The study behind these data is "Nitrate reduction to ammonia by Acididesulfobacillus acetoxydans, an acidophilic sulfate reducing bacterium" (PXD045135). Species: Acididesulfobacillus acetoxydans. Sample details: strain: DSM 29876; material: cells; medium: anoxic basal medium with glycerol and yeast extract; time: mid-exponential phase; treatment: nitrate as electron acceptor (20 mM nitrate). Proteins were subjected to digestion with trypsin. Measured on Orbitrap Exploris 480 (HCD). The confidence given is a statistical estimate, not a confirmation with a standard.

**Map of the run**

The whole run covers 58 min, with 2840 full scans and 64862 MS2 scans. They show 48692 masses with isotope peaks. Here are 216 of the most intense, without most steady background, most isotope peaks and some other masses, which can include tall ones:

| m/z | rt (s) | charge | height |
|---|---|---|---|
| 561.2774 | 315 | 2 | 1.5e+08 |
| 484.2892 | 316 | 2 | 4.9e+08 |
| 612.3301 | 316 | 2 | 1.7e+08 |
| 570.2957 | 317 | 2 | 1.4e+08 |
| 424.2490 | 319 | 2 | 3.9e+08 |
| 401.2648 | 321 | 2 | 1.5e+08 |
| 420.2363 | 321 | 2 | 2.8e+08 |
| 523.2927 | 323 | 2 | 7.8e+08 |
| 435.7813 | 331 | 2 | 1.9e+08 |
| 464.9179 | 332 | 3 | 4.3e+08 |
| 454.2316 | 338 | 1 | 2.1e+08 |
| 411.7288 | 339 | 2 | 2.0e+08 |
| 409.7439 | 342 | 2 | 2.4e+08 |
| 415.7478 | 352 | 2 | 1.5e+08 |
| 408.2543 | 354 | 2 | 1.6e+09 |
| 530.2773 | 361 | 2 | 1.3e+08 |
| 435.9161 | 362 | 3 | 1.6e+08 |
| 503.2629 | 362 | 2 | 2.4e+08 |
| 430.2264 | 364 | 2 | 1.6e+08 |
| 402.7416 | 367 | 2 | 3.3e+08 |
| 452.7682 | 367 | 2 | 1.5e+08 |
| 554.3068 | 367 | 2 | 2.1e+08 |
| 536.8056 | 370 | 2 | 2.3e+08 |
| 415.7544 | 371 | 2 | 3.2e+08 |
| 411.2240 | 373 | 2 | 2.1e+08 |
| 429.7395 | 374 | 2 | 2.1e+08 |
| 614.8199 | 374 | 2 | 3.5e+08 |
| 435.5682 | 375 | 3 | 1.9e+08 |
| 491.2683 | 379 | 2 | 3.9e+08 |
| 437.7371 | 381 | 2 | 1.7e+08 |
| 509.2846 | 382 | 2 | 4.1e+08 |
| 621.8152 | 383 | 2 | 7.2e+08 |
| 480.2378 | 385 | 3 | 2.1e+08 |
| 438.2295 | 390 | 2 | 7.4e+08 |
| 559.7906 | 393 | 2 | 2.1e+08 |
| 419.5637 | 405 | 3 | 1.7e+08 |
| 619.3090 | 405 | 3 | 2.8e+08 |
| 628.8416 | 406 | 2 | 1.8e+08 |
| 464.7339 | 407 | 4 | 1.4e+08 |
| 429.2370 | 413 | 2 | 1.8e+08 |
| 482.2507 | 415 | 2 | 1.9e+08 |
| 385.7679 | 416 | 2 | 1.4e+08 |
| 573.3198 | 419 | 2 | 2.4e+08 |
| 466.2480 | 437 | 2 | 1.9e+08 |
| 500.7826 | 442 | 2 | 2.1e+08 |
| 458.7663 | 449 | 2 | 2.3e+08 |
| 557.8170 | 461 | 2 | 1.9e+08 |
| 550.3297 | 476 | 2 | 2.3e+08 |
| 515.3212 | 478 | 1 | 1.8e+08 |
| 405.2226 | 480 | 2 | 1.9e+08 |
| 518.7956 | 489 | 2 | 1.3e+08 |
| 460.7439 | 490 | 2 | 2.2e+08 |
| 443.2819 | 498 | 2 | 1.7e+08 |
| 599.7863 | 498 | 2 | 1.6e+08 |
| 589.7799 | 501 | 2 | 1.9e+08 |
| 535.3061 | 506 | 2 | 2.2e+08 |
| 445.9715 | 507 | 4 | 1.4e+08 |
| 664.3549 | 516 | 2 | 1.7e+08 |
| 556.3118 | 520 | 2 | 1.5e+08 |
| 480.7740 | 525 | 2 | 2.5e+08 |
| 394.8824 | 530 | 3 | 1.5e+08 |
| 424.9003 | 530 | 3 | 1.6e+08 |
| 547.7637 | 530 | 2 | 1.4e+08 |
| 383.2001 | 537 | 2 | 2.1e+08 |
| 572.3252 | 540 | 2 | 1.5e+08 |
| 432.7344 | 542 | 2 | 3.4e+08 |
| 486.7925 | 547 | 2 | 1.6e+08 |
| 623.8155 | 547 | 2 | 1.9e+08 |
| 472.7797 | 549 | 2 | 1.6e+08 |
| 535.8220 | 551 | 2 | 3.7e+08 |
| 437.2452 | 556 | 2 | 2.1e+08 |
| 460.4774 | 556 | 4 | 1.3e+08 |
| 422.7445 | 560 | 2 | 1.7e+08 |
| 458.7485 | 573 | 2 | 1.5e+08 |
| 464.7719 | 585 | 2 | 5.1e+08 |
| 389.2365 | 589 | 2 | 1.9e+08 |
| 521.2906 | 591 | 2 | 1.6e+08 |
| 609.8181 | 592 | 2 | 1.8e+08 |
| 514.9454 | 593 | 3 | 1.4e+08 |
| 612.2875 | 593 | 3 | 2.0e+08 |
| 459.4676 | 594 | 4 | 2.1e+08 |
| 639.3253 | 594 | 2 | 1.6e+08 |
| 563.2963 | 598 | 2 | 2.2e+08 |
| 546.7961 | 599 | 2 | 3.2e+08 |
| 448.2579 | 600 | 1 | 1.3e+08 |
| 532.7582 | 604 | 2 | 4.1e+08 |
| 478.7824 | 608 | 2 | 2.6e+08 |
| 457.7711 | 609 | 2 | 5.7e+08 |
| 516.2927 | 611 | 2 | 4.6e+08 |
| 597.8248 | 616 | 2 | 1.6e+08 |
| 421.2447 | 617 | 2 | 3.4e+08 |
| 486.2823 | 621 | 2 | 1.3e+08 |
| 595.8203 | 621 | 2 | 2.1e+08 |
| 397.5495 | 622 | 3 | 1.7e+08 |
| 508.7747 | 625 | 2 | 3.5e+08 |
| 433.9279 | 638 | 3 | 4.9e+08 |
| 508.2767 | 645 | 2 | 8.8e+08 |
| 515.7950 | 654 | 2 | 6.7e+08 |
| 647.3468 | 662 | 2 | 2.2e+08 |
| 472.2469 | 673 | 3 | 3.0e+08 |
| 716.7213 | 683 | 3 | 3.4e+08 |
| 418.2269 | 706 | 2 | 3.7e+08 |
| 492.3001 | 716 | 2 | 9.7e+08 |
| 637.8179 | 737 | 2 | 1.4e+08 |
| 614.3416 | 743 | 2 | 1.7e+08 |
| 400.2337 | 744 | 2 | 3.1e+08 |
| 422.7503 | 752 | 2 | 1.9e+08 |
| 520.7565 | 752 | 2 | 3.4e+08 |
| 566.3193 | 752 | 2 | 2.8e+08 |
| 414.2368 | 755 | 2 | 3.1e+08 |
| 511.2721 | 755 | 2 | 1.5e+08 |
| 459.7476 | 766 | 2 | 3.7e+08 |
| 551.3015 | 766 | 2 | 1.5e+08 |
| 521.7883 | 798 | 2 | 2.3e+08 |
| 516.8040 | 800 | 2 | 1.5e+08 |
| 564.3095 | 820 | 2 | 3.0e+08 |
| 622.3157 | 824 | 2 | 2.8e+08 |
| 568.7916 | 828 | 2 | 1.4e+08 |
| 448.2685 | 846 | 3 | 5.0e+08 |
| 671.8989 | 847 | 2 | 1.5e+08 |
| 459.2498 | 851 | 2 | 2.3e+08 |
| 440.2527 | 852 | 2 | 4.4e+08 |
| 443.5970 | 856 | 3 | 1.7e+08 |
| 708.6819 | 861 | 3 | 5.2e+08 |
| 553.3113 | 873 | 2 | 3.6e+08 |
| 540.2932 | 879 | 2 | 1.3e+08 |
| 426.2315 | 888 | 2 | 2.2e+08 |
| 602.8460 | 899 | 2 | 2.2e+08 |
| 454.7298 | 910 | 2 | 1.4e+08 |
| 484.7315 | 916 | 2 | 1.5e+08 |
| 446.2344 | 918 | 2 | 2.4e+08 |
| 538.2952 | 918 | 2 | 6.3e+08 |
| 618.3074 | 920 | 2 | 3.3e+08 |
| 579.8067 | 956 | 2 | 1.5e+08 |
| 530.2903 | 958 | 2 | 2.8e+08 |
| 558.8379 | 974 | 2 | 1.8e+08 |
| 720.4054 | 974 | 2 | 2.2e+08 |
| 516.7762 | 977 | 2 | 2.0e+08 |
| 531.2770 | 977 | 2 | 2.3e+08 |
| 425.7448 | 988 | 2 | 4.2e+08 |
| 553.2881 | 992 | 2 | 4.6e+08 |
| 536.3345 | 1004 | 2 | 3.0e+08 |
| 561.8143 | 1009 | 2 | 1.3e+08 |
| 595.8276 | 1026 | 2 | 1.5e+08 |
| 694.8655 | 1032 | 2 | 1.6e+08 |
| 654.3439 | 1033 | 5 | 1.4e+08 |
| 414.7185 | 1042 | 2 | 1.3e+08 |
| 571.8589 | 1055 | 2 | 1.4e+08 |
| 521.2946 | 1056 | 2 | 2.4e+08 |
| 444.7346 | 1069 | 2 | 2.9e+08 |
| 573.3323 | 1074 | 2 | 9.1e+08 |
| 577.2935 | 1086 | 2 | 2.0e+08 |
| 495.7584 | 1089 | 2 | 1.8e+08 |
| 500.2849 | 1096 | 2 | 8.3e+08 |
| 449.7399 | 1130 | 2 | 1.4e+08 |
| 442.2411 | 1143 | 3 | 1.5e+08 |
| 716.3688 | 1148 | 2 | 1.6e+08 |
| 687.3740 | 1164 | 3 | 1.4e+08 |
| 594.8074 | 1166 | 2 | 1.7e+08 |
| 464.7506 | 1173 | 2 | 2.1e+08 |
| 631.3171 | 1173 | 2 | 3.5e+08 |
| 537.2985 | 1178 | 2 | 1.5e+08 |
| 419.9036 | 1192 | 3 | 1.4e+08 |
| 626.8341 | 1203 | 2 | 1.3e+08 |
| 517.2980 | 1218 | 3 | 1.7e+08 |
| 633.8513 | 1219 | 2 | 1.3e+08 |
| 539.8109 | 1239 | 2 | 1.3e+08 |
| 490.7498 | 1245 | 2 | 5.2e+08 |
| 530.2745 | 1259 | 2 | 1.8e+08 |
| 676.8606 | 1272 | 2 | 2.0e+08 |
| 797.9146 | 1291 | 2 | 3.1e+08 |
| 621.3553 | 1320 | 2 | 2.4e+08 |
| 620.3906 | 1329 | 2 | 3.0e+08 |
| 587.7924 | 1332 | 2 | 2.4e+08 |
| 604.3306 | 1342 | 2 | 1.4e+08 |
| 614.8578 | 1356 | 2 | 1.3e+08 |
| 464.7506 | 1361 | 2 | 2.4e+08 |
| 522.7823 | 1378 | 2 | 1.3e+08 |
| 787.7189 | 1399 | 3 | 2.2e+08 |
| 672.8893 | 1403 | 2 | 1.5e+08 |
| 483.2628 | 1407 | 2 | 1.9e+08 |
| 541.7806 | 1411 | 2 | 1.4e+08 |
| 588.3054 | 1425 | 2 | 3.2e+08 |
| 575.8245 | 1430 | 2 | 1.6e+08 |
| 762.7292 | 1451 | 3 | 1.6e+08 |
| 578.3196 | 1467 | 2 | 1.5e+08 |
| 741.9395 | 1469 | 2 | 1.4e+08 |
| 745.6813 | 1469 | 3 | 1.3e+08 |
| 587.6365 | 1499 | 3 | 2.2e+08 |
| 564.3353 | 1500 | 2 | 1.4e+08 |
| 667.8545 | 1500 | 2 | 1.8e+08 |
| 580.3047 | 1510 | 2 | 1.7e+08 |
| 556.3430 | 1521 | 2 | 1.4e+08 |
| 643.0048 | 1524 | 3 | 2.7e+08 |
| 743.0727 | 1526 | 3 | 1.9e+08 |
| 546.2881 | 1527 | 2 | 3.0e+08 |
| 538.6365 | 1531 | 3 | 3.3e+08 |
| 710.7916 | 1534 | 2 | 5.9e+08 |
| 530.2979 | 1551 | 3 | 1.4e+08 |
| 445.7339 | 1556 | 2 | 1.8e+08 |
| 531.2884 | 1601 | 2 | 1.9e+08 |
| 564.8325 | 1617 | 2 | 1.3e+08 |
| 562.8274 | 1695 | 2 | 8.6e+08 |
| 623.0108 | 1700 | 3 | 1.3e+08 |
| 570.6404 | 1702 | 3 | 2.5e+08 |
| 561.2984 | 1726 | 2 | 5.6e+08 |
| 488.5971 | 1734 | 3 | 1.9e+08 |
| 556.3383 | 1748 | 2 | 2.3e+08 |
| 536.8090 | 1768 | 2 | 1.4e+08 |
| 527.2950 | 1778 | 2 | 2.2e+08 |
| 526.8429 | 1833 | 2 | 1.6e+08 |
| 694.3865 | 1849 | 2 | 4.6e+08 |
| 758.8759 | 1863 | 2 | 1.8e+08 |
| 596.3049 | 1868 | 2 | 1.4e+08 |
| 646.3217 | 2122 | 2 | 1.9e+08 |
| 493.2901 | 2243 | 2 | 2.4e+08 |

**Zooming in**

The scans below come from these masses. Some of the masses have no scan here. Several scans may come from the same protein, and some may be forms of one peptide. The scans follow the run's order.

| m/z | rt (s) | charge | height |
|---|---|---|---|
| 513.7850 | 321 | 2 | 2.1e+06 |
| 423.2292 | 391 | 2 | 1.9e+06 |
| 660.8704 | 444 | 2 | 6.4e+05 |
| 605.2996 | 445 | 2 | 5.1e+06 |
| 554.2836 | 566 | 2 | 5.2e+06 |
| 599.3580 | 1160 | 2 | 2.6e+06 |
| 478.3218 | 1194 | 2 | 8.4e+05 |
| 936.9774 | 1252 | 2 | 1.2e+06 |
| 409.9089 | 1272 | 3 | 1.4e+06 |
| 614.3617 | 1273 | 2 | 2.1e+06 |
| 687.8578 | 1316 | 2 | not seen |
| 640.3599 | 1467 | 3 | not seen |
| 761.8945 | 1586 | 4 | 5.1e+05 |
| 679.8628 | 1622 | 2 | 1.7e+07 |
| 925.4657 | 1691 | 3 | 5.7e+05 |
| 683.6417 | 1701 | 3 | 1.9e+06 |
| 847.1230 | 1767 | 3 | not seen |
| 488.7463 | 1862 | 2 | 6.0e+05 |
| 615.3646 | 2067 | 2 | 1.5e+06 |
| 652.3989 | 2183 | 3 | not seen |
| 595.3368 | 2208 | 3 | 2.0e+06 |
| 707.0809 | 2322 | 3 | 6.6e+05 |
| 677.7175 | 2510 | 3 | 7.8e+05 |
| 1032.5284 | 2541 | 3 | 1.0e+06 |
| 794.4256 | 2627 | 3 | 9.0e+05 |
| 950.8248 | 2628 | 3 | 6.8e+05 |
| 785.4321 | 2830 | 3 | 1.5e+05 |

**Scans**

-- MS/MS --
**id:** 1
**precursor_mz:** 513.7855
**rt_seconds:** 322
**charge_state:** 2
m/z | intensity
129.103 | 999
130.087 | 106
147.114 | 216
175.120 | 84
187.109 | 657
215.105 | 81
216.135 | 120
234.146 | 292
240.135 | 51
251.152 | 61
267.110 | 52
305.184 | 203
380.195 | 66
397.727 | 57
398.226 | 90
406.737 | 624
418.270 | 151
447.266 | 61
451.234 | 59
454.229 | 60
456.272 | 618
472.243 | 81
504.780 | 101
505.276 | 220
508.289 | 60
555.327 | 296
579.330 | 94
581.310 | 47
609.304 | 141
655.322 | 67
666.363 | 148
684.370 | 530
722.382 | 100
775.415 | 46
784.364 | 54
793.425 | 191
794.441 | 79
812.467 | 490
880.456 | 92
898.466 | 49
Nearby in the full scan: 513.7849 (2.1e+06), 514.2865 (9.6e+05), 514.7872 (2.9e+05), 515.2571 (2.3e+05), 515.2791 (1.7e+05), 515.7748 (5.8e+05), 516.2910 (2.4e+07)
Call: DVKEHLASK
Conf.: 99%
From: Uncharacterized protein (DEACI_2462, A0A8S0VXD1)
Matched peaks: y_1-H2O = 129.10, y_1-NH3 = 130.09, y_1 = 147.11, a_2 = 187.11, b_2 = 215.11, y_2-H2O = 216.14, y_2 = 234.15, internal HL = 251.15, internal EH = 267.11, y_3 = 305.18, internal EHL = 380.20, y_7-NH3^2 = 398.23, y_7^2 = 406.74, y_4 = 418.27, y_8-H2O^2 = 447.27, internal EHLA = 451.23, b_4-H2O = 454.23, y_8^2 = 456.27, b_4 = 472.24, prec-H2O^2 = 504.78, prec-NH3^2 = 505.28, internal KEHL = 508.29, y_5 = 555.33, a_5 = 581.31, b_5 = 609.30, y_6-H2O = 666.36, y_6 = 684.37, b_6 = 722.38, b_7-H2O = 775.42, b_7 = 793.43, y_7 = 812.47, b_8 = 880.46

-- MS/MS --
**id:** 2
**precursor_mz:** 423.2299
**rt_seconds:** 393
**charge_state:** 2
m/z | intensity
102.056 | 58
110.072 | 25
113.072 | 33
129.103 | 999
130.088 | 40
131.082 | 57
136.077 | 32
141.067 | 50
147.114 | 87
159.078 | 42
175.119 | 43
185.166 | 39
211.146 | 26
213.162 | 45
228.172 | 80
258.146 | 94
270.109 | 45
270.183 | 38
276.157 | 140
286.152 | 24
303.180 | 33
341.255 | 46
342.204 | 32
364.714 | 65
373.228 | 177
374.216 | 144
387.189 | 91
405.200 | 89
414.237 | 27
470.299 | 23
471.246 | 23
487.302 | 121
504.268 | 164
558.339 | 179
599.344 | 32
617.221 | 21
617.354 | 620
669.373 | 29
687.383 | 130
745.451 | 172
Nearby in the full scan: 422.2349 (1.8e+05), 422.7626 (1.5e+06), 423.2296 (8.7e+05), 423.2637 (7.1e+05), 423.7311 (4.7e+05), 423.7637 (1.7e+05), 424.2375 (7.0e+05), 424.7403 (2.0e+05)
Call: GTEALAQR
Conf.: 99%
From: Dihydroorotate dehydrogenase, electron transfer subunit, iron-sulphur cluster binding domain protein (DEACI_0145, A0A8S0Y4B7)
Matched peaks: immonium E = 102.06, a_2 = 131.08, b_2-H2O = 141.07, b_2 = 159.08, y_1 = 175.12, b_3-H2O = 270.11, y_2-NH3 = 286.15, y_2 = 303.18, y_3 = 374.22, y_4 = 487.30, y_5 = 558.34, y_6-H2O = 669.37, y_6 = 687.38
Probable co-eluting peptide: VKLVEEK [z=2] - y_1 = 147.11, b_2 = 228.17, y_2 = 276.16, b_3 = 341.26, y_3 = 405.20, y_4 = 504.27, y_5 = 617.35, y_6 = 745.45

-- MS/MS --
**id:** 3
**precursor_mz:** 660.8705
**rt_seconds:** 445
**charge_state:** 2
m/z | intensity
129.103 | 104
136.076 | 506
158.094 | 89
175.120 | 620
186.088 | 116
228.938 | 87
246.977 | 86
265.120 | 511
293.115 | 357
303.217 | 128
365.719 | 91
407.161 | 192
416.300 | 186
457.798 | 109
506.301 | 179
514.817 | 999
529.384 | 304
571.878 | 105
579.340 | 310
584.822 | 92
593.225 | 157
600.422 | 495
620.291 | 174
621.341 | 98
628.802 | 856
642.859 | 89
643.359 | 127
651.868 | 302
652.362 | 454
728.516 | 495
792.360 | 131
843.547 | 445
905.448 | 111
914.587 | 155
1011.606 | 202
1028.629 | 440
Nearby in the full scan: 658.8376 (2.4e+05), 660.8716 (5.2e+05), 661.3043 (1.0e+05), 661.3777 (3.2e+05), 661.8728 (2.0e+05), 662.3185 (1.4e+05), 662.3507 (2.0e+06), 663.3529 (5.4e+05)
Call: YENADKAIIKR
Conf.: 99%
From: methylaspartate ammonia-lyase (DEACI_0128, A0A8S0WDS4)
Matched peaks: immonium Y = 136.08, y_1-NH3 = 158.09, y_1 = 175.12, internal NA = 186.09, a_2 = 265.12, b_2 = 293.12, y_2 = 303.22, b_3 = 407.16, y_3 = 416.30, y_8^2 = 457.80, y_9-NH3^2 = 506.30, y_9^2 = 514.82, y_4 = 529.38, y_10^2 = 579.34, b_5 = 593.23, y_5 = 600.42, prec-H2O^2 = 651.87, prec-NH3^2 = 652.36, y_6 = 728.52, b_7 = 792.36, y_7 = 843.55, b_8 = 905.45, y_8 = 914.59, y_9-NH3 = 1011.61, y_9 = 1028.63

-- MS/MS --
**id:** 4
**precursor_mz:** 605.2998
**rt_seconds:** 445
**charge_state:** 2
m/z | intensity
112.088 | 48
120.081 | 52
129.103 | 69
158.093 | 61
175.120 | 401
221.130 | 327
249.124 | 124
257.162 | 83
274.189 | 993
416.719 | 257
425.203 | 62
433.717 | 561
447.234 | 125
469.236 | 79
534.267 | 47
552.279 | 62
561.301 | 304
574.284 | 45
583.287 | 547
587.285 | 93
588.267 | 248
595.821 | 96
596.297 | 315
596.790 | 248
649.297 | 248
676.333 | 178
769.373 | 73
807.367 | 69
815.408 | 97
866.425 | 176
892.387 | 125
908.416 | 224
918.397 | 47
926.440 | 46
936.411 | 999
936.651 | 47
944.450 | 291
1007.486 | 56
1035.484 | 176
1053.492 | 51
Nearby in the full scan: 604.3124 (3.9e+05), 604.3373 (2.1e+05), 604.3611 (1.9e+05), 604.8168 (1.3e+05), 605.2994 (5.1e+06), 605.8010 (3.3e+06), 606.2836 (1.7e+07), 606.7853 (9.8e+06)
Call: TFERDGTEVR
Conf.: 99%
From: Probable nicotinate-nucleotide pyrophosphorylase [carboxylating] (DEACI_0556, A0A8S0WE80)
Matched peaks: immonium R-NH3 = 112.09, immonium F = 120.08, y_1-NH3 = 158.09, y_1 = 175.12, a_2 = 221.13, b_2 = 249.12, y_2-NH3 = 257.16, y_2 = 274.19, y_7^2 = 416.72, b_4 = 534.27, y_5 = 561.30, prec-H2O^2 = 596.30, prec-NH3^2 = 596.79, b_5 = 649.30, y_6 = 676.33, b_7 = 807.37, y_7-NH3 = 815.41, a_8 = 908.42, b_8-H2O = 918.40, b_8 = 936.41, y_8-NH3 = 944.45, a_9 = 1007.49, b_9 = 1035.48

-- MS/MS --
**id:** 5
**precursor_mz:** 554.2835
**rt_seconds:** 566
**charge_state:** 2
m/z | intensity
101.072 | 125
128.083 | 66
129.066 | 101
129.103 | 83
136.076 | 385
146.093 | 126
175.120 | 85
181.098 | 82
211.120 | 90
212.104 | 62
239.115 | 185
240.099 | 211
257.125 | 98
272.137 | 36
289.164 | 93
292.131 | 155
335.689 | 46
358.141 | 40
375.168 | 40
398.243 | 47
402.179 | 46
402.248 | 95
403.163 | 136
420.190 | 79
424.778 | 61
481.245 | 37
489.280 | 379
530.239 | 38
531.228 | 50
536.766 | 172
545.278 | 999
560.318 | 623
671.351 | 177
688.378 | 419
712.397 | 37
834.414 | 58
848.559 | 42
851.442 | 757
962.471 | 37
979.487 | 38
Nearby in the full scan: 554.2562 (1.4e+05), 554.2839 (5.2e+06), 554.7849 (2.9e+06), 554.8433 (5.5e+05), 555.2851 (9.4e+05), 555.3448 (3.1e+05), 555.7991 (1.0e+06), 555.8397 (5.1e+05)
Call: QQYQASLNR
Conf.: 99%
From: Uroporphyrinogen decarboxylase (DEACI_3311, A0A8S0WHE5)
Matched peaks: a_1 = 101.07, immonium Y = 136.08, y_1 = 175.12, b_2-H2O = 239.12, b_2-NH3 = 240.10, b_2 = 257.13, y_2-NH3 = 272.14, y_2 = 289.16, internal QY = 292.13, y_6-H2O^2 = 335.69, b_3-H2O = 402.18, y_3 = 402.25, b_3-NH3 = 403.16, b_3 = 420.19, y_8-H2O^2 = 481.25, y_4 = 489.28, b_4-H2O = 530.24, b_4-NH3 = 531.23, prec-H2O^2 = 545.28, y_5 = 560.32, y_6-NH3 = 671.35, y_6 = 688.38, y_7-NH3 = 834.41, y_7 = 851.44, y_8-NH3 = 962.47

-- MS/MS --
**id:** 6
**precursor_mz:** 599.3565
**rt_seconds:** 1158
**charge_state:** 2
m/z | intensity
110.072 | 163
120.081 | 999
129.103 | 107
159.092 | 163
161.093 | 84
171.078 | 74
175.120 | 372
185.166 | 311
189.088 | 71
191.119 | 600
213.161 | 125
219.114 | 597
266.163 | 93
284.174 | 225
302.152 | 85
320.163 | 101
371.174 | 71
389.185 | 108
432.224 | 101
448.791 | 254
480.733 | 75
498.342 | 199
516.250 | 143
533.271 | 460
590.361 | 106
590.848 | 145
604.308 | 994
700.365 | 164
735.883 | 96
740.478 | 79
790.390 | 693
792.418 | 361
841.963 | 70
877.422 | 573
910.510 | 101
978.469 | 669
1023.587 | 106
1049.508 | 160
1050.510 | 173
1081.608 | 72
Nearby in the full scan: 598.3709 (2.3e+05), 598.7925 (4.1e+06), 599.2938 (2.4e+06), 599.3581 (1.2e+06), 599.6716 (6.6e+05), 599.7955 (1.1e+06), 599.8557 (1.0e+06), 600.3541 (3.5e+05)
Call: VSDRLEPLLR
Conf.: 90%
From: Dihydroorotate dehydrogenase, electron transfer subunit, iron-sulphur cluster binding domain protein (DEACI_0145, A0A8S0Y4B7)
Matched peaks: y_1 = 175.12, y_7^2 = 448.79, y_4 = 498.34, prec-NH3^2 = 590.85, b_6 = 700.37, y_6 = 740.48, b_8 = 910.51, b_9 = 1023.59, y_9-NH3 = 1081.61
Probable co-eluting peptide: FATSWATQER [z=2] - b_2 = 219.11, b_3 = 320.16, y_3 = 432.22, y_4 = 533.27, y_5 = 604.31, y_6 = 790.39, y_7 = 877.42, y_8 = 978.47, y_9 = 1049.51

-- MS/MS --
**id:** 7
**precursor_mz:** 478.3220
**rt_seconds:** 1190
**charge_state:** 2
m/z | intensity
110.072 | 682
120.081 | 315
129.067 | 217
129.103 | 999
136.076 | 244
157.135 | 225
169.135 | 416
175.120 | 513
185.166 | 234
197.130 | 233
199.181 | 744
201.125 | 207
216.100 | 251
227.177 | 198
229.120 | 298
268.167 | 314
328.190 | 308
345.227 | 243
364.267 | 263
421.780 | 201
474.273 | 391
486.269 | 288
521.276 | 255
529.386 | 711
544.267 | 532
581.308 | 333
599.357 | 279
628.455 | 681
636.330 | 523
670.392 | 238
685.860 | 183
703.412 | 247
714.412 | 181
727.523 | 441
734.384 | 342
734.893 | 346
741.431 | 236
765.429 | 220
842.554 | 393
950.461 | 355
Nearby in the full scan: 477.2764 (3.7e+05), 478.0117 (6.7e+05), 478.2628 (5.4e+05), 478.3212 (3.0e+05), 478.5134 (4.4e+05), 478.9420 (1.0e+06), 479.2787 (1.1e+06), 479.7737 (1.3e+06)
Call: LDVVLLKR
Conf.: 99%
From: Precorrin-6A reductase (DEACI_1646, A0A8S0VWL2)
Matched peaks: y_1 = 175.12, a_2 = 201.13, b_2 = 229.12, b_3 = 328.19, y_6^2 = 364.27, y_7^2 = 421.78, y_4 = 529.39, y_5 = 628.46, y_6 = 727.52, y_7 = 842.55
Probable co-eluting peptide: RSLELAAIYDRK [z=3] - b_4 = 486.27, y_4 = 581.31, b_5 = 599.36, b_6 = 670.39, b_7 = 741.43, y_6 = 765.43

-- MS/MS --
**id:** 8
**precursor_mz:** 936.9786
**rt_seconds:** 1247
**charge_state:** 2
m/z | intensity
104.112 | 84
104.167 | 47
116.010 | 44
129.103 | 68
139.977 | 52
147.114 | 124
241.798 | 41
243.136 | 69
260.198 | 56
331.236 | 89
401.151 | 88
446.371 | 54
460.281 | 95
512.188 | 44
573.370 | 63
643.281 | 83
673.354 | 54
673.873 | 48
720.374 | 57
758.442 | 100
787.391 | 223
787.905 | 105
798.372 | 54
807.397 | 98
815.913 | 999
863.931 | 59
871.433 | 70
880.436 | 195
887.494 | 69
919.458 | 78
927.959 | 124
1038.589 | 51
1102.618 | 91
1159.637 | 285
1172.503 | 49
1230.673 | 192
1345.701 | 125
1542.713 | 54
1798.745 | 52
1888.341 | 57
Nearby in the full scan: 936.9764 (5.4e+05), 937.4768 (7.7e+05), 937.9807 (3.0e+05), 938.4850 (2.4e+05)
Call: IEGPMDAGSKEGQLEALK
Conf.: 99%
From: methylaspartate ammonia-lyase (DEACI_0128, A0A8S0WDS4)
Matched peaks: y_1-H2O = 129.10, y_1 = 147.11, b_2 = 243.14, y_2 = 260.20, y_3 = 331.24, internal GPMD = 401.15, y_4 = 460.28, y_5 = 573.37, b_6 = 643.28, y_13^2 = 673.35, y_7 = 758.44, y_15^2 = 787.39, b_16-H2O^2 = 798.37, y_16-NH3^2 = 807.40, y_16^2 = 815.91, b_17^2 = 863.93, y_17-H2O^2 = 871.43, y_17^2 = 880.44, y_8 = 887.49, prec-H2O^2 = 927.96, y_10 = 1102.62, y_11 = 1159.64, y_12 = 1230.67, y_13 = 1345.70, b_15 = 1542.71

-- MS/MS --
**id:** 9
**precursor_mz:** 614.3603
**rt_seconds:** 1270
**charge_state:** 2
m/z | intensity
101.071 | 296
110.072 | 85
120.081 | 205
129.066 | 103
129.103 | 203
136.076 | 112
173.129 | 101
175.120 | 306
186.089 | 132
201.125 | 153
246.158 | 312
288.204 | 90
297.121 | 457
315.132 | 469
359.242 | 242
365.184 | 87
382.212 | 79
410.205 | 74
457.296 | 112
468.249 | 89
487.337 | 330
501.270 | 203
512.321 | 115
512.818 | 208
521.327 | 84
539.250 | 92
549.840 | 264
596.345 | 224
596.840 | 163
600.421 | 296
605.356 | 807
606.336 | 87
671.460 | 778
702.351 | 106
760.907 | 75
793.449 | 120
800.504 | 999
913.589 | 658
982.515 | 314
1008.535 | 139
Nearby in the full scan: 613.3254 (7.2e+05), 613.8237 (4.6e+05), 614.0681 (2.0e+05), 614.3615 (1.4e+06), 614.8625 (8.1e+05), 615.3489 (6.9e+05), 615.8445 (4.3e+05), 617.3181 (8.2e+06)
Call: EGQLEALKALR
Conf.: 99%
From: methylaspartate ammonia-lyase (DEACI_0128, A0A8S0WDS4)
Matched peaks: immonium Q = 101.07, y_1 = 175.12, internal GQ = 186.09, y_2 = 288.20, b_3-H2O = 297.12, b_3 = 315.13, y_3 = 359.24, b_4-H2O = 410.21, y_8^2 = 457.30, y_4 = 487.34, y_9-H2O^2 = 512.32, y_9-NH3^2 = 512.82, y_9^2 = 521.33, b_5-H2O = 539.25, y_10^2 = 549.84, y_5 = 600.42, prec-H2O^2 = 605.36, y_6 = 671.46, y_7 = 800.50, y_8 = 913.59

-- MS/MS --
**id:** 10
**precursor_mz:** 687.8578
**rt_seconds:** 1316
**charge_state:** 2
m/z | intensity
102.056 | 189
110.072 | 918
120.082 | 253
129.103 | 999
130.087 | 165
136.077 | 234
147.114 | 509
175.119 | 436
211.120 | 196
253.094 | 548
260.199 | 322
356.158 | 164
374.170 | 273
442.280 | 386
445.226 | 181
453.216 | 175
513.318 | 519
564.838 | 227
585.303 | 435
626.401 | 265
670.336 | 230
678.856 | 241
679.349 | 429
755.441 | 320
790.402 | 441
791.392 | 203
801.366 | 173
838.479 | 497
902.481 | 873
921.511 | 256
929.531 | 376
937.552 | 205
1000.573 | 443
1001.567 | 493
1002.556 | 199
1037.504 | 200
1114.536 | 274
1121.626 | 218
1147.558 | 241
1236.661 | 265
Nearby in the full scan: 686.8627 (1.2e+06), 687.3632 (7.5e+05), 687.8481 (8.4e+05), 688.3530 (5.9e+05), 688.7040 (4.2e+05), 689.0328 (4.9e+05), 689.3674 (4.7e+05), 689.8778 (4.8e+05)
Call: TGNTVM(+15.99)ELAGPLR
Conf.: 99%
From: Probable nicotinate-nucleotide pyrophosphorylase [carboxylating] (DEACI_0556, A0A8S0WE80)
Matched peaks: immonium E = 102.06, y_1 = 175.12, b_4-H2O = 356.16, b_4 = 374.17, y_4 = 442.28, y_5 = 513.32, y_6 = 626.40, prec-H2O^2 = 678.86, prec-NH3^2 = 679.35, y_7 = 755.44, y_8-CH4SO = 838.48, y_8 = 902.48, y_9-CH4SO = 937.55

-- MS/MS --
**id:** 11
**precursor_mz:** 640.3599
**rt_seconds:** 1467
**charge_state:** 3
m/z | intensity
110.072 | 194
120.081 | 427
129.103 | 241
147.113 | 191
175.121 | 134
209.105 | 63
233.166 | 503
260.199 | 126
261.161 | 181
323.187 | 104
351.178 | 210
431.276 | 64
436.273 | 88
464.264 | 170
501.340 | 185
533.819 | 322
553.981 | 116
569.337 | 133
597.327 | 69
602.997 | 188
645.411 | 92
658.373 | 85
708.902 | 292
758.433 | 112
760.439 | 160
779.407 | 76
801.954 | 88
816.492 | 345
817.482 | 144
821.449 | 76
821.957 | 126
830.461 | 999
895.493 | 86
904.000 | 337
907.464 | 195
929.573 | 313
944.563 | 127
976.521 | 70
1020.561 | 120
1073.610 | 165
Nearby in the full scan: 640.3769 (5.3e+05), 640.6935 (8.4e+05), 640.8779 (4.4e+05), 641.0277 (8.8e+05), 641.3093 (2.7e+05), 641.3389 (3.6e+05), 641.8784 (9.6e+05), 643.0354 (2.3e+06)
Call: no reliable match
Several fragments fit a peptide of similar m/z: AAAHLSLDAGILK [z=2] - y_1 = 147.11, y_2 = 260.20, b_4 = 351.18, b_5 = 464.26, y_5 = 501.34, b_8 = 779.41, b_10 = 907.46, y_9 = 929.57

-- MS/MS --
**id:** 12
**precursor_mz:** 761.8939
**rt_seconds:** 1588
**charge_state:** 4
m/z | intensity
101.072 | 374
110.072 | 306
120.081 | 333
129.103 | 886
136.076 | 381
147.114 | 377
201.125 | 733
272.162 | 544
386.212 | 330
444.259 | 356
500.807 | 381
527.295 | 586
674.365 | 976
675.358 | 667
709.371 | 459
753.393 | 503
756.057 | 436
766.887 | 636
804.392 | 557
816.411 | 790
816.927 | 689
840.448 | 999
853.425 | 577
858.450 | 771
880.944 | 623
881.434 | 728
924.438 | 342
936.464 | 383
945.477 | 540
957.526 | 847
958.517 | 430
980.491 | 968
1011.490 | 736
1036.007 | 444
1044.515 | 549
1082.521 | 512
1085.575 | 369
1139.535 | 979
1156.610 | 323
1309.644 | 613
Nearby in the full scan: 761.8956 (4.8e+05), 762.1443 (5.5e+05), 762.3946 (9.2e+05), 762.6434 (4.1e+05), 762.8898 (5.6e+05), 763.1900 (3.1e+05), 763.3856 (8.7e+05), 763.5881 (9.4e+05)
Call: ARLADFPSVQAQEVDTGVDKIEGQSQQK
Conf.: 99%
From: Precorrin-6A reductase (DEACI_1646, A0A8S0VWL2)
Matched peaks: immonium Q = 101.07, immonium F = 120.08, y_1-H2O = 129.10, y_1 = 147.11, b_7^2 = 386.21, b_5 = 527.30, b_6 = 674.37, y_13^2 = 709.37, b_7-H2O = 753.39, y_14^2 = 766.89, y_7 = 804.39, y_15^2 = 816.41, b_8-H2O = 840.45, b_8 = 858.45, y_16^2 = 880.94, b_25^3 = 881.43, y_17-NH3^2 = 936.46, b_9 = 957.53, y_18^2 = 980.49, y_19-NH3^2 = 1036.01, y_19^2 = 1044.52, b_10 = 1085.58, b_11 = 1156.61
Probable co-eluting peptide: TLGLGASADYASLER [z=2] - b_3 = 272.16, y_10 = 1082.52, y_11 = 1139.54, y_13 = 1309.64

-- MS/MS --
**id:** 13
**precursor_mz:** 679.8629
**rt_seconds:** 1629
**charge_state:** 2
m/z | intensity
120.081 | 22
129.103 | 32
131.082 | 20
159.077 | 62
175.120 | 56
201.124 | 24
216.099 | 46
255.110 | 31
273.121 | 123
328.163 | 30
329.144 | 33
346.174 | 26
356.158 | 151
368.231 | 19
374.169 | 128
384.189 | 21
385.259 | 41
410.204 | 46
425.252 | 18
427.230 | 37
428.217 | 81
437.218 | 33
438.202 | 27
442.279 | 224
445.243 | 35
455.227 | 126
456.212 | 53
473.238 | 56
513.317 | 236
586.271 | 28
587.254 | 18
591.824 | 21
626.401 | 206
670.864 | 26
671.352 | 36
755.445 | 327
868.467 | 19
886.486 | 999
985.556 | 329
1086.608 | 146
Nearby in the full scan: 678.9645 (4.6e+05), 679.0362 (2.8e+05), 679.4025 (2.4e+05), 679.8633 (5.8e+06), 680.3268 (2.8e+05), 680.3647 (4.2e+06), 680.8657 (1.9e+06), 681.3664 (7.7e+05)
Relative to scan 10, the neutral mass is about 15.99 Da lighter. Recurring here: that scan's b_4, y_1, y_4, y_5, y_6 and y_7. Shifted by that mass: scan 10's y_8 to 886.49.
Call: TGNTVMELAGPLR
Conf.: 99%
From: Probable nicotinate-nucleotide pyrophosphorylase [carboxylating] (DEACI_0556, A0A8S0WE80)
Matched peaks: a_2 = 131.08, b_2 = 159.08, y_1 = 175.12, internal TV = 201.12, internal NT = 216.10, b_3-H2O = 255.11, b_3 = 273.12, a_4 = 346.17, b_4-H2O = 356.16, y_3-NH3 = 368.23, b_4 = 374.17, y_3 = 385.26, y_4-NH3 = 425.25, y_4 = 442.28, a_5 = 445.24, b_5-H2O = 455.23, b_5-NH3 = 456.21, b_5 = 473.24, y_5 = 513.32, b_6-H2O = 586.27, b_6-NH3 = 587.25, y_11-H2O^2 = 591.82, y_6 = 626.40, prec-NH3^2 = 671.35, y_7 = 755.45, y_8 = 886.49, y_9 = 985.56, y_10 = 1086.61

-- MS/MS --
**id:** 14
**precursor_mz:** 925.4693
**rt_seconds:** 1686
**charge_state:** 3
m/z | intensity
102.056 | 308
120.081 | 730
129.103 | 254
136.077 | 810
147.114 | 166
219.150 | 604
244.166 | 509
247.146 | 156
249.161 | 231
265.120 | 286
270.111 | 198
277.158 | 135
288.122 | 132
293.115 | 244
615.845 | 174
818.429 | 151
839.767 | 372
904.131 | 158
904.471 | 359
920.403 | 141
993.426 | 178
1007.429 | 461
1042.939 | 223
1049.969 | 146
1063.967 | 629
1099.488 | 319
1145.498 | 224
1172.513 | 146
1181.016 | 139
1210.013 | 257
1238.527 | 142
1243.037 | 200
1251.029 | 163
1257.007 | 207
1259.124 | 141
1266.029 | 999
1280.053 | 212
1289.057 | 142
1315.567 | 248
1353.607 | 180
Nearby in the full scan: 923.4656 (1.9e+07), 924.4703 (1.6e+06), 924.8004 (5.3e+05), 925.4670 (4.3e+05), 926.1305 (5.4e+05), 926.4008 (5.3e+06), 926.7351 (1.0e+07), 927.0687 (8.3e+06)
Call: AADPFDLRIEGPM(+15.99)DAGSKEGQLEALK
Conf.: 60%
From: methylaspartate ammonia-lyase (DEACI_0128, A0A8S0WDS4), if the peptide is right
Matched peaks: immonium E = 102.06, immonium F = 120.08, y_1-H2O = 129.10, y_1 = 147.11, y_12^2 = 615.85, prec-CH4SO^3 = 904.13, prec-CH4SO^3+i = 904.47, y_23^2 = 1259.12

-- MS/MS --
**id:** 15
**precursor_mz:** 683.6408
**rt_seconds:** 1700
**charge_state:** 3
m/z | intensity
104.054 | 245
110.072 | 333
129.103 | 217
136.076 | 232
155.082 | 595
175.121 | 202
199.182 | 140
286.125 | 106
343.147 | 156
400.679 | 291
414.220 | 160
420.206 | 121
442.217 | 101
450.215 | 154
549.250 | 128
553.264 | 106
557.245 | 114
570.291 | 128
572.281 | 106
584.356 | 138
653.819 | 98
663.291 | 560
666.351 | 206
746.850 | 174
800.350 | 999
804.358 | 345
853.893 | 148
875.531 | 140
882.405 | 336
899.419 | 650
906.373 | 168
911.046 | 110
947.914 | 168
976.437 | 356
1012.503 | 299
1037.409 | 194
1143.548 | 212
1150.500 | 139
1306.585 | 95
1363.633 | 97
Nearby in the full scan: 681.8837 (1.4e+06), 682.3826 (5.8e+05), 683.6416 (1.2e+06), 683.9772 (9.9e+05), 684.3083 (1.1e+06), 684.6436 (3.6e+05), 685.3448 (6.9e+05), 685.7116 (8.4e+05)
Call: PGMGVDEGYMIVHNEMNR
Conf.: 99%
From: methylaspartate ammonia-lyase (DEACI_0128, A0A8S0WDS4)
Matched peaks: immonium M = 104.05, immonium H = 110.07, immonium Y = 136.08, b_2 = 155.08, y_1 = 175.12, b_3 = 286.13, b_4 = 343.15, y_6^2 = 400.68, a_5 = 414.22, y_3 = 420.21, b_5 = 442.22, y_7^2 = 450.22, y_4 = 549.25, b_6 = 557.25, y_9^2 = 572.28, y_10^2 = 653.82, y_5 = 663.29, y_12^2 = 746.85, y_6 = 800.35, y_13^2 = 804.36, y_14^2 = 853.89, y_15^2 = 882.41, y_7 = 899.42, b_9 = 906.37, y_16^2 = 947.91, y_17^2 = 976.44, y_8 = 1012.50, b_10 = 1037.41, y_9 = 1143.55, b_11 = 1150.50, y_11 = 1363.63

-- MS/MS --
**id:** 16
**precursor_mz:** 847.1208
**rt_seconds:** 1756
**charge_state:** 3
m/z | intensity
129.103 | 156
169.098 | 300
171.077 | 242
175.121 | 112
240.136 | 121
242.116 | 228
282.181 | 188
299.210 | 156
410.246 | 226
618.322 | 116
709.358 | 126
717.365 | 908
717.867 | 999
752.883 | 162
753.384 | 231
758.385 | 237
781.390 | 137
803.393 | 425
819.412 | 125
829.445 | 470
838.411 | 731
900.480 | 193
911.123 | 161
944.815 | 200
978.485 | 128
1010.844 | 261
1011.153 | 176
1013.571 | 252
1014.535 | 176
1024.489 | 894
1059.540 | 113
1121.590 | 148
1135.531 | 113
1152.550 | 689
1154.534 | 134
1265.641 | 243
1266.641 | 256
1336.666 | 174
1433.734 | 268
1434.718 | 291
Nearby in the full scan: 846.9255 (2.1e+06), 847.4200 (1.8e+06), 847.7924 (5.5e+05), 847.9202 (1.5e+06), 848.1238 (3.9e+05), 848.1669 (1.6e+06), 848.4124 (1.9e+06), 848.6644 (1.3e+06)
Call: ALREDVGTGDLSAQILAPDLTGQAK
Conf.: 60%
From: Probable nicotinate-nucleotide pyrophosphorylase [carboxylating] (DEACI_0556, A0A8S0WE80), if the peptide is right
Matched peaks: y_1-H2O = 129.10, y_8 = 829.45, y_9 = 900.48, y_10 = 1013.57
Probable co-eluting peptide: STAPALQWGYNSLER [z=2] - y_1 = 175.12, y_5 = 618.32, y_7 = 838.41, y_8 = 1024.49, y_9 = 1152.55, y_11 = 1336.67

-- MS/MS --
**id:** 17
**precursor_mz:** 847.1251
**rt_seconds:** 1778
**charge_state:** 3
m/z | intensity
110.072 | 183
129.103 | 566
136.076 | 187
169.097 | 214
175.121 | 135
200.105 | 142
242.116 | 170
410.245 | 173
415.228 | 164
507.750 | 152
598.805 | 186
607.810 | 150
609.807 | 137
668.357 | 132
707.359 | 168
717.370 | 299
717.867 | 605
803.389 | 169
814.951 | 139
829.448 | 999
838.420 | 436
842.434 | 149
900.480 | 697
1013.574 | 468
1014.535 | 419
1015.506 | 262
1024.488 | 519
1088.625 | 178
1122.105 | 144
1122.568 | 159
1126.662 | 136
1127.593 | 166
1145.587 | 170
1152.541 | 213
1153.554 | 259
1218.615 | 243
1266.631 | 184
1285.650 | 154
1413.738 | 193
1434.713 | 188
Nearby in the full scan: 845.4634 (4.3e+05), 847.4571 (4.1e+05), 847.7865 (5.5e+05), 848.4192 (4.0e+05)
Call: ALREDVGTGDLSAQILAPDLTGQAK
Conf.: 90%
From: Probable nicotinate-nucleotide pyrophosphorylase [carboxylating] (DEACI_0556, A0A8S0WE80)
Matched peaks: y_1-H2O = 129.10, y_8^2 = 415.23, b_10^2 = 507.75, b_12-H2O^2 = 598.81, b_12^2 = 607.81, b_14^2 = 707.36, y_8 = 829.45, y_9 = 900.48, y_10 = 1013.57, y_11 = 1126.66, b_13 = 1285.65

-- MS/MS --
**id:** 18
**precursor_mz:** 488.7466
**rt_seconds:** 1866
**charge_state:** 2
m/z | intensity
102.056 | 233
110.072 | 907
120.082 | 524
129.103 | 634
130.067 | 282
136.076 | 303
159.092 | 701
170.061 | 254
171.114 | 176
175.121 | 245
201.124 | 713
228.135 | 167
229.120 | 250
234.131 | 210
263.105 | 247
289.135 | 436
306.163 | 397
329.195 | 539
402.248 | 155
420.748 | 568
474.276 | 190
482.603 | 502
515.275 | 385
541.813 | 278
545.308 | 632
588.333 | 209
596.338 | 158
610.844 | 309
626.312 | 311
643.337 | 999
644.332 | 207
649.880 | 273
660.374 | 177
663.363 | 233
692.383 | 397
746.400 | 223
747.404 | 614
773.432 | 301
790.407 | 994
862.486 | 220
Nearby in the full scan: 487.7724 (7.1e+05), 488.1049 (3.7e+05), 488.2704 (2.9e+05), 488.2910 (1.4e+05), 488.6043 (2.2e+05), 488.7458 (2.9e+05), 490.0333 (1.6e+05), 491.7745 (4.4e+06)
Call: WFQWPGR
Conf.: 98%
From: Uroporphyrinogen decarboxylase (DEACI_3311, A0A8S0WHE5)
Matched peaks: immonium F = 120.08, immonium W = 159.09, y_1 = 175.12, a_2 = 306.16, y_3 = 329.20, y_4 = 515.28, y_5-NH3 = 626.31, y_5 = 643.34, y_6 = 790.41

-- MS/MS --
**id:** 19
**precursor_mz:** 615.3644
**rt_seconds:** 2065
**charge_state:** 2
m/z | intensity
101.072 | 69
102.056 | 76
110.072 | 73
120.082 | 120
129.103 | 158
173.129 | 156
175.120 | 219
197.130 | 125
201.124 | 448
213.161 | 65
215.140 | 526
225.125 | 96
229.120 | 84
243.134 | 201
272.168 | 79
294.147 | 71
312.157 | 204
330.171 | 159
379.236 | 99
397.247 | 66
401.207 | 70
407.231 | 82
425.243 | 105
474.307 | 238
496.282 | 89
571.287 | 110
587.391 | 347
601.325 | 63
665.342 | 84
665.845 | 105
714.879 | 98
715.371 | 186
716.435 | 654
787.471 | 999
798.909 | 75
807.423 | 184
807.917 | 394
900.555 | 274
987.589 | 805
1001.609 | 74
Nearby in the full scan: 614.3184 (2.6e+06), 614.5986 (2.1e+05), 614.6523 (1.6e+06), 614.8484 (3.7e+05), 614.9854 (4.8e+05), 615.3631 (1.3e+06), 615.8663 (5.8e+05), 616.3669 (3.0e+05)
Call: ELSLAELSLVR
Conf.: 99%
From: Collagenase-like protease (DEACI_1502, A0A8S0W870)
Matched peaks: a_1 = 102.06, internal LS-CO = 173.13, y_1 = 175.12, internal LS = 201.12, internal LV = 213.16, a_2 = 215.14, b_2-H2O = 225.13, b_2 = 243.13, b_3-H2O = 312.16, b_3 = 330.17, internal SLAE = 401.21, b_4-H2O = 425.24, y_4 = 474.31, b_5-H2O = 496.28, y_5 = 587.39, y_6 = 716.44, y_7 = 787.47, y_8 = 900.56, y_9 = 987.59

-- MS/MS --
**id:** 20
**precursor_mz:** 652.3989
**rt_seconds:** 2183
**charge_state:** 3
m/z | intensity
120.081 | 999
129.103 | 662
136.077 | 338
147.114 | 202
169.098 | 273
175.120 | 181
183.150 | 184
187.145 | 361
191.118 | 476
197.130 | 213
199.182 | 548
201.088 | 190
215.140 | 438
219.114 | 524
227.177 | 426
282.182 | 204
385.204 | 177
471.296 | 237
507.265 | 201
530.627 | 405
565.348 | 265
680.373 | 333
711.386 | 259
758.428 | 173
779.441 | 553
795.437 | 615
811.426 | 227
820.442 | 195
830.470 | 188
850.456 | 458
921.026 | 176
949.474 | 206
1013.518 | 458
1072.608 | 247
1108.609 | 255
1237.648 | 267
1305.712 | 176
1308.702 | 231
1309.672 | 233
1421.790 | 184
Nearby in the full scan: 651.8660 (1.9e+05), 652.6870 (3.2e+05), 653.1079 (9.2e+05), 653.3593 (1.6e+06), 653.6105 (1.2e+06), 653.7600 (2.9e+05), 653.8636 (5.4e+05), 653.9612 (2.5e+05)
Call: none found

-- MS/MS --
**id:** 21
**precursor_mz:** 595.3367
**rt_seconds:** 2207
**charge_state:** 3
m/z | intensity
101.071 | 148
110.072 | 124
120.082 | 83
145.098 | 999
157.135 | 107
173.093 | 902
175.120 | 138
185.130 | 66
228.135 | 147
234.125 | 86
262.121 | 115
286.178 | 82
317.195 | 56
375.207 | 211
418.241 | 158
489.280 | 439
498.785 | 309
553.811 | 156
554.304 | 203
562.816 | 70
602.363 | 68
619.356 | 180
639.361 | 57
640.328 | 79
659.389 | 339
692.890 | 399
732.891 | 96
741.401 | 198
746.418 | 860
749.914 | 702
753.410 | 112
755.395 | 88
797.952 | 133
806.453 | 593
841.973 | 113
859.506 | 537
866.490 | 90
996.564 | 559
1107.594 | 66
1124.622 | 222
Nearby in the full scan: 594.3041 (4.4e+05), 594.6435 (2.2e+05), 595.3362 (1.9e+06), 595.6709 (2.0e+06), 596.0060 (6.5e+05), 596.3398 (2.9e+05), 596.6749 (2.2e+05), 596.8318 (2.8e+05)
Call: TALNFLQHLSGIATAAR
Conf.: 99%
From: Probable nicotinate-nucleotide pyrophosphorylase [carboxylating] (DEACI_0556, A0A8S0WE80)
Matched peaks: immonium Q = 101.07, immonium H = 110.07, immonium F = 120.08, a_2 = 145.10, internal AL-CO = 157.14, b_2 = 173.09, y_1 = 175.12, internal AL = 185.13, internal LN = 228.14, internal NF-CO = 234.13, internal NF = 262.12, b_3 = 286.18, y_3 = 317.20, internal LNF = 375.21, y_4 = 418.24, y_5 = 489.28, y_10^2 = 498.79, y_11-H2O^2 = 553.81, b_10-H2O^2 = 554.30, y_11^2 = 562.82, y_6 = 602.36, y_12^2 = 619.36, b_12-H2O^2 = 639.36, y_7 = 659.39, y_13^2 = 692.89, y_14-NH3^2 = 741.40, y_8 = 746.42, y_14^2 = 749.91, y_15-NH3^2 = 797.95, y_15^2 = 806.45, y_16^2 = 841.97, y_9 = 859.51, y_10 = 996.56, b_10-H2O = 1107.59, y_11 = 1124.62

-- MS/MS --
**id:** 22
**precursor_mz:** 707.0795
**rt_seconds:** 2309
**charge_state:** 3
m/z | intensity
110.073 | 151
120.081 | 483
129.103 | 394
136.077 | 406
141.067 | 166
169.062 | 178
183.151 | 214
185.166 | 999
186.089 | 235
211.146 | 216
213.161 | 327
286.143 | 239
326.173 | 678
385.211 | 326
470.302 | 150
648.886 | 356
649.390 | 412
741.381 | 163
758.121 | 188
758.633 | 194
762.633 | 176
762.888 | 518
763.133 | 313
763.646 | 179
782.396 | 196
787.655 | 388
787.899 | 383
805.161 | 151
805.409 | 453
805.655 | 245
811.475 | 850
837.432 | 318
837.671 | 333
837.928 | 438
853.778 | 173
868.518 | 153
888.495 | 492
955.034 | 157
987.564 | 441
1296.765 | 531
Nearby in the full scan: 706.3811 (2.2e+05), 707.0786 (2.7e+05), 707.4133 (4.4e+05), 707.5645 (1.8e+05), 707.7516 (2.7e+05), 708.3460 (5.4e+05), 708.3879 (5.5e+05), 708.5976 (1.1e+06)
Call: unassigned

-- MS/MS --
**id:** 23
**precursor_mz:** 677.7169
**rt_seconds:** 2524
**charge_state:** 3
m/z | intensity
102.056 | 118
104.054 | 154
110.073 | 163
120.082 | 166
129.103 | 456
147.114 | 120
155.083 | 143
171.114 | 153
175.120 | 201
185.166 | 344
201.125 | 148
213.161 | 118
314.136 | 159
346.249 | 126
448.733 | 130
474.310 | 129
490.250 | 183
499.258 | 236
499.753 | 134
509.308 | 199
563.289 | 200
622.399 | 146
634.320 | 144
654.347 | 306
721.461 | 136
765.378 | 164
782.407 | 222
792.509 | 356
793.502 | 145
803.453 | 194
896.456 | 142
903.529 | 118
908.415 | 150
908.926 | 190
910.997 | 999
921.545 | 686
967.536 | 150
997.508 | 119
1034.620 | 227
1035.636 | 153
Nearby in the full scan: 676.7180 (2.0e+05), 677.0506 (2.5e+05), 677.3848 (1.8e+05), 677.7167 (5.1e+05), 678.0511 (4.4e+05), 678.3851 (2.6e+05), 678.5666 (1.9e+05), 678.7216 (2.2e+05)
Call: TPDLGGIQNTIEAVLYAKK
Conf.: 98%
From: methylaspartate ammonia-lyase (DEACI_0128, A0A8S0WDS4)
Matched peaks: immonium E = 102.06, y_1-H2O = 129.10, y_1 = 147.11, a_2 = 171.11, b_3 = 314.14, y_3 = 346.25, y_4 = 509.31, y_5 = 622.40, b_7 = 654.35, y_6 = 721.46, b_8-NH3 = 765.38, b_8 = 782.41, y_7 = 792.51, b_9 = 896.46, y_8-H2O = 903.53, y_8 = 921.55, b_10 = 997.51, y_9 = 1034.62

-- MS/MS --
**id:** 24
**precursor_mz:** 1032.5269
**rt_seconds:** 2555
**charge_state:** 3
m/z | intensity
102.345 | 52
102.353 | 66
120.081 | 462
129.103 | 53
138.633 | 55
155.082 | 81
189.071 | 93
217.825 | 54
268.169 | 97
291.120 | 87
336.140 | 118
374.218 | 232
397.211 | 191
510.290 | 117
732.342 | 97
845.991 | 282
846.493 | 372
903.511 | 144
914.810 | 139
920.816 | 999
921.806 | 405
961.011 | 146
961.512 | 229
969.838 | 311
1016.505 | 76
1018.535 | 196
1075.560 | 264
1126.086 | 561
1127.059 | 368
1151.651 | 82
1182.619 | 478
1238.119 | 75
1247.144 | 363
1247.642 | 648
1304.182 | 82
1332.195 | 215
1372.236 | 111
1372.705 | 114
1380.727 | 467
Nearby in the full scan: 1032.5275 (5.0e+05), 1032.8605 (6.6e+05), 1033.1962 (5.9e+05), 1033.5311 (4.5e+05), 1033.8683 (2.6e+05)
Call: GMFPGLELTNDDDGINVRPLPLLEDAQR
Conf.: 99%
From: Lantibiotic protection ABC super ATP binding cassette transporter (DEACI_0115, A0A8S0W648)
Matched peaks: immonium F = 120.08, internal PG = 155.08, b_2 = 189.07, internal PGL = 268.17, b_3 = 336.14, y_3 = 374.22, internal PGLE = 397.21, b_7 = 732.34, y_15^2 = 845.99, y_15^2+i = 846.49, y_16^2 = 903.51, y_25^3 = 920.82, y_17^2 = 961.01, y_17^2+i = 961.51, y_26^3 = 969.84, y_18^2 = 1018.54, y_19^2 = 1075.56, y_20^2 = 1126.09, y_10 = 1151.65, y_21^2 = 1182.62, y_22^2 = 1247.14, y_22^2+i = 1247.64, b_24^2 = 1304.18, y_24^2 = 1332.20, y_25^2 = 1380.73

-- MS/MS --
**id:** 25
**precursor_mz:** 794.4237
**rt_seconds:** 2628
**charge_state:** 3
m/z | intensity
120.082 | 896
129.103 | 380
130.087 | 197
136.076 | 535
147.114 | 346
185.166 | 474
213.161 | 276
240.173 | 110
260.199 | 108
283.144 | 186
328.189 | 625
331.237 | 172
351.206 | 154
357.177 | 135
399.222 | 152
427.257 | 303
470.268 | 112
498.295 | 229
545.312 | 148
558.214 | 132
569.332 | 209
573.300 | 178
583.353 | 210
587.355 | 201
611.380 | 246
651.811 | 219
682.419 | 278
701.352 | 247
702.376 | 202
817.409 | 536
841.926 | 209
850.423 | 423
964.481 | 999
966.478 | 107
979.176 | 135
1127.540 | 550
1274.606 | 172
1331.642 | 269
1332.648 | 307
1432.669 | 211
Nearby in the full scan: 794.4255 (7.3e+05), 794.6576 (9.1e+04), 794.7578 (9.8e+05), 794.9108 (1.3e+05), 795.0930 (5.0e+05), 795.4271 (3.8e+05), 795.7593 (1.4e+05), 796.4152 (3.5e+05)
Call: IVDVLAAPGLTGFYFDDQQAIK
Conf.: 98%
From: methylaspartate ammonia-lyase (DEACI_0128, A0A8S0WDS4)
Matched peaks: immonium F = 120.08, y_1-H2O = 129.10, y_1-NH3 = 130.09, immonium Y = 136.08, y_1 = 147.11, a_2 = 185.17, b_2 = 213.16, y_2 = 260.20, b_3 = 328.19, y_3 = 331.24, b_4 = 427.26, y_5 = 587.36, b_6 = 611.38, b_7 = 682.42, y_6 = 702.38, y_7 = 817.41, y_15^2 = 850.42, y_8 = 964.48, y_9 = 1127.54, y_10 = 1274.61, y_11 = 1331.64, y_11+i = 1332.65, y_12 = 1432.67

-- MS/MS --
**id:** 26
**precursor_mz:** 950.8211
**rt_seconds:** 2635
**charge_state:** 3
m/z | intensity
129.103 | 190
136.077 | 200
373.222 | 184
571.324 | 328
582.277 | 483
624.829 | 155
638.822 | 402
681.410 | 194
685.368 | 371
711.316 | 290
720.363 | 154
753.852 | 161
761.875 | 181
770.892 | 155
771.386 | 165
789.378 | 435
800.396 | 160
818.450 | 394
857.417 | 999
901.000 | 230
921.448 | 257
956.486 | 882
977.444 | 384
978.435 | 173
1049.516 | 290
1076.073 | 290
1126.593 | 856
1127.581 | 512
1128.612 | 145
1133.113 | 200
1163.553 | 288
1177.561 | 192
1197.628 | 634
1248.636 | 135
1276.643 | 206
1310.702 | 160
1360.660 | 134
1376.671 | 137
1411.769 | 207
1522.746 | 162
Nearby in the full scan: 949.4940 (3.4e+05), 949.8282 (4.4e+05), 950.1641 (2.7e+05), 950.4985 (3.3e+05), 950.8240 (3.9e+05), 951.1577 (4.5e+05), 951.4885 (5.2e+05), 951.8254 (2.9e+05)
Call: EFRYDPIQNLYTIAGIVGDNPTPTR
Conf.: 99%
From: Lantibiotic protection ABC super ATP binding cassette transporter (DEACI_0115, A0A8S0W648)
Matched peaks: immonium Y = 136.08, y_3 = 373.22, y_5 = 571.32, b_9^2 = 582.28, b_10^2 = 638.82, y_6 = 685.37, b_5 = 711.32, b_11^2 = 720.36, b_12-H2O^2 = 761.88, y_7 = 800.40, y_8 = 857.42, b_7 = 921.45, y_9 = 956.49, b_8 = 1049.52, y_11 = 1126.59, b_9 = 1163.55, y_12 = 1197.63, b_10 = 1276.64, y_13 = 1310.70, y_14 = 1411.77, b_12-H2O = 1522.75

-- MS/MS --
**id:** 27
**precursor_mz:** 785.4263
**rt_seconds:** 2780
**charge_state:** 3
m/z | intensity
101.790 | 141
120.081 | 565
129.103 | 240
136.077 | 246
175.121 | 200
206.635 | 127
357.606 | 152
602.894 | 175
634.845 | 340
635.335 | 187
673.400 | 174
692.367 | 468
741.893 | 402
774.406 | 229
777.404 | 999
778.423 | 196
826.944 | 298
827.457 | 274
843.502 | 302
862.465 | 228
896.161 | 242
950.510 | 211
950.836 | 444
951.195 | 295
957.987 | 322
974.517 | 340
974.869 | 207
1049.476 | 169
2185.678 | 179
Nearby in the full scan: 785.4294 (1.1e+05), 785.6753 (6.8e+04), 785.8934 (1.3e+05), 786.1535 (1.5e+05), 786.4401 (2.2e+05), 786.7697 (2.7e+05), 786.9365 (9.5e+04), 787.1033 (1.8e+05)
Call: unidentified

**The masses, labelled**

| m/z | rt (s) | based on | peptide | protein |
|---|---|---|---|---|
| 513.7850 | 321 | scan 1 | DVKEHLASK | Uncharacterized protein (A0A8S0VXD1) |
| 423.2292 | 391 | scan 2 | GTEALAQR | Dihydroorotate dehydrogenase, electron transfer subunit, iron-sulphur cluster binding domain protein (A0A8S0Y4B7) |
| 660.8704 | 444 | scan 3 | YENADKAIIKR | methylaspartate ammonia-lyase (A0A8S0WDS4) |
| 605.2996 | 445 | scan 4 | TFERDGTEVR | Probable nicotinate-nucleotide pyrophosphorylase [carboxylating] (A0A8S0WE80) |
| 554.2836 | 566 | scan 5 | QQYQASLNR | Uroporphyrinogen decarboxylase (A0A8S0WHE5) |
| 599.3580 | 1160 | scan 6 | VSDRLEPLLR | Dihydroorotate dehydrogenase, electron transfer subunit, iron-sulphur cluster binding domain protein (A0A8S0Y4B7) |
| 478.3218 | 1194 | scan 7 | LDVVLLKR | Precorrin-6A reductase (A0A8S0VWL2) |
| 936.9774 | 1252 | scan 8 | IEGPMDAGSKEGQLEALK | methylaspartate ammonia-lyase (A0A8S0WDS4) |
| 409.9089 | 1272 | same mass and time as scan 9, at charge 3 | EGQLEALKALR | methylaspartate ammonia-lyase (A0A8S0WDS4) |
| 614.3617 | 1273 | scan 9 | EGQLEALKALR | methylaspartate ammonia-lyase (A0A8S0WDS4) |
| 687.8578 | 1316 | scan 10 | TGNTVM(+15.99)ELAGPLR | Probable nicotinate-nucleotide pyrophosphorylase [carboxylating] (A0A8S0WE80) |
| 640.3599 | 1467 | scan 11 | unlabelled | - |
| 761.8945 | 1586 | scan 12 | ARLADFPSVQAQEVDTGVDKIEGQSQQK | Precorrin-6A reductase (A0A8S0VWL2) |
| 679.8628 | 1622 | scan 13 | TGNTVMELAGPLR | Probable nicotinate-nucleotide pyrophosphorylase [carboxylating] (A0A8S0WE80) |
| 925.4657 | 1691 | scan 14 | AADPFDLRIEGPM(+15.99)DAGSKEGQLEALK (uncertain) | methylaspartate ammonia-lyase (A0A8S0WDS4), if the peptide is right |
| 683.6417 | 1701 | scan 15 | PGMGVDEGYMIVHNEMNR | methylaspartate ammonia-lyase (A0A8S0WDS4) |
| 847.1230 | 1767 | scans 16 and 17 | ALREDVGTGDLSAQILAPDLTGQAK | Probable nicotinate-nucleotide pyrophosphorylase [carboxylating] (A0A8S0WE80) |
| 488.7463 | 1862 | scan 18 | WFQWPGR | Uroporphyrinogen decarboxylase (A0A8S0WHE5) |
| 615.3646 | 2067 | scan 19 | ELSLAELSLVR | Collagenase-like protease (A0A8S0W870) |
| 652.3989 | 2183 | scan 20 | unlabelled | - |
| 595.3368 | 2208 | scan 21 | TALNFLQHLSGIATAAR | Probable nicotinate-nucleotide pyrophosphorylase [carboxylating] (A0A8S0WE80) |
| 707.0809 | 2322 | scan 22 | unlabelled | - |
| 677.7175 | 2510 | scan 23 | TPDLGGIQNTIEAVLYAKK | methylaspartate ammonia-lyase (A0A8S0WDS4) |
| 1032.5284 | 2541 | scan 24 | GMFPGLELTNDDDGINVRPLPLLEDAQR | Lantibiotic protection ABC super ATP binding cassette transporter (A0A8S0W648) |
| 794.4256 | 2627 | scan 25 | IVDVLAAPGLTGFYFDDQQAIK | methylaspartate ammonia-lyase (A0A8S0WDS4) |
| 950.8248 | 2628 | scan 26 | EFRYDPIQNLYTIAGIVGDNPTPTR | Lantibiotic protection ABC super ATP binding cassette transporter (A0A8S0W648) |
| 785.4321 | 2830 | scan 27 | unlabelled | - |

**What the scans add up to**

- Scans 2 and 6: 2 peptides of Dihydroorotate dehydrogenase, electron transfer subunit, iron-sulphur cluster binding domain protein (DEACI_0145, A0A8S0Y4B7). These scans cover residues 44-53 and 78-85 of its 338 residues.
- Scans 3, 8, 9, 15, 23 and 25: 6 peptides of methylaspartate ammonia-lyase (DEACI_0128, A0A8S0WDS4). These scans cover residues 3-24, 179-189, 272-292, 332-350 and 387-404 of its 425 residues. Scan 14 may belong here too.
- Scans 4, 10, 13, 17 and 21: 4 peptides of Probable nicotinate-nucleotide pyrophosphorylase [carboxylating] (DEACI_0556, A0A8S0WE80). These scans cover residues 14-38, 68-90 and 98-114 of its 297 residues. Scan 16 may belong here too.
- Scans 5 and 18: 2 peptides of Uroporphyrinogen decarboxylase (DEACI_3311, A0A8S0WHE5). These scans cover residues 9-17 and 93-99 of its 418 residues.
- Scans 7 and 12: 2 peptides of Precorrin-6A reductase (DEACI_1646, A0A8S0VWL2). These scans cover residues 228-235 and 256-283 of its 310 residues.
- Scans 24 and 26: 2 peptides of Lantibiotic protection ABC super ATP binding cassette transporter (DEACI_0115, A0A8S0W648). These scans cover residues 59-86 and 275-299 of its 313 residues.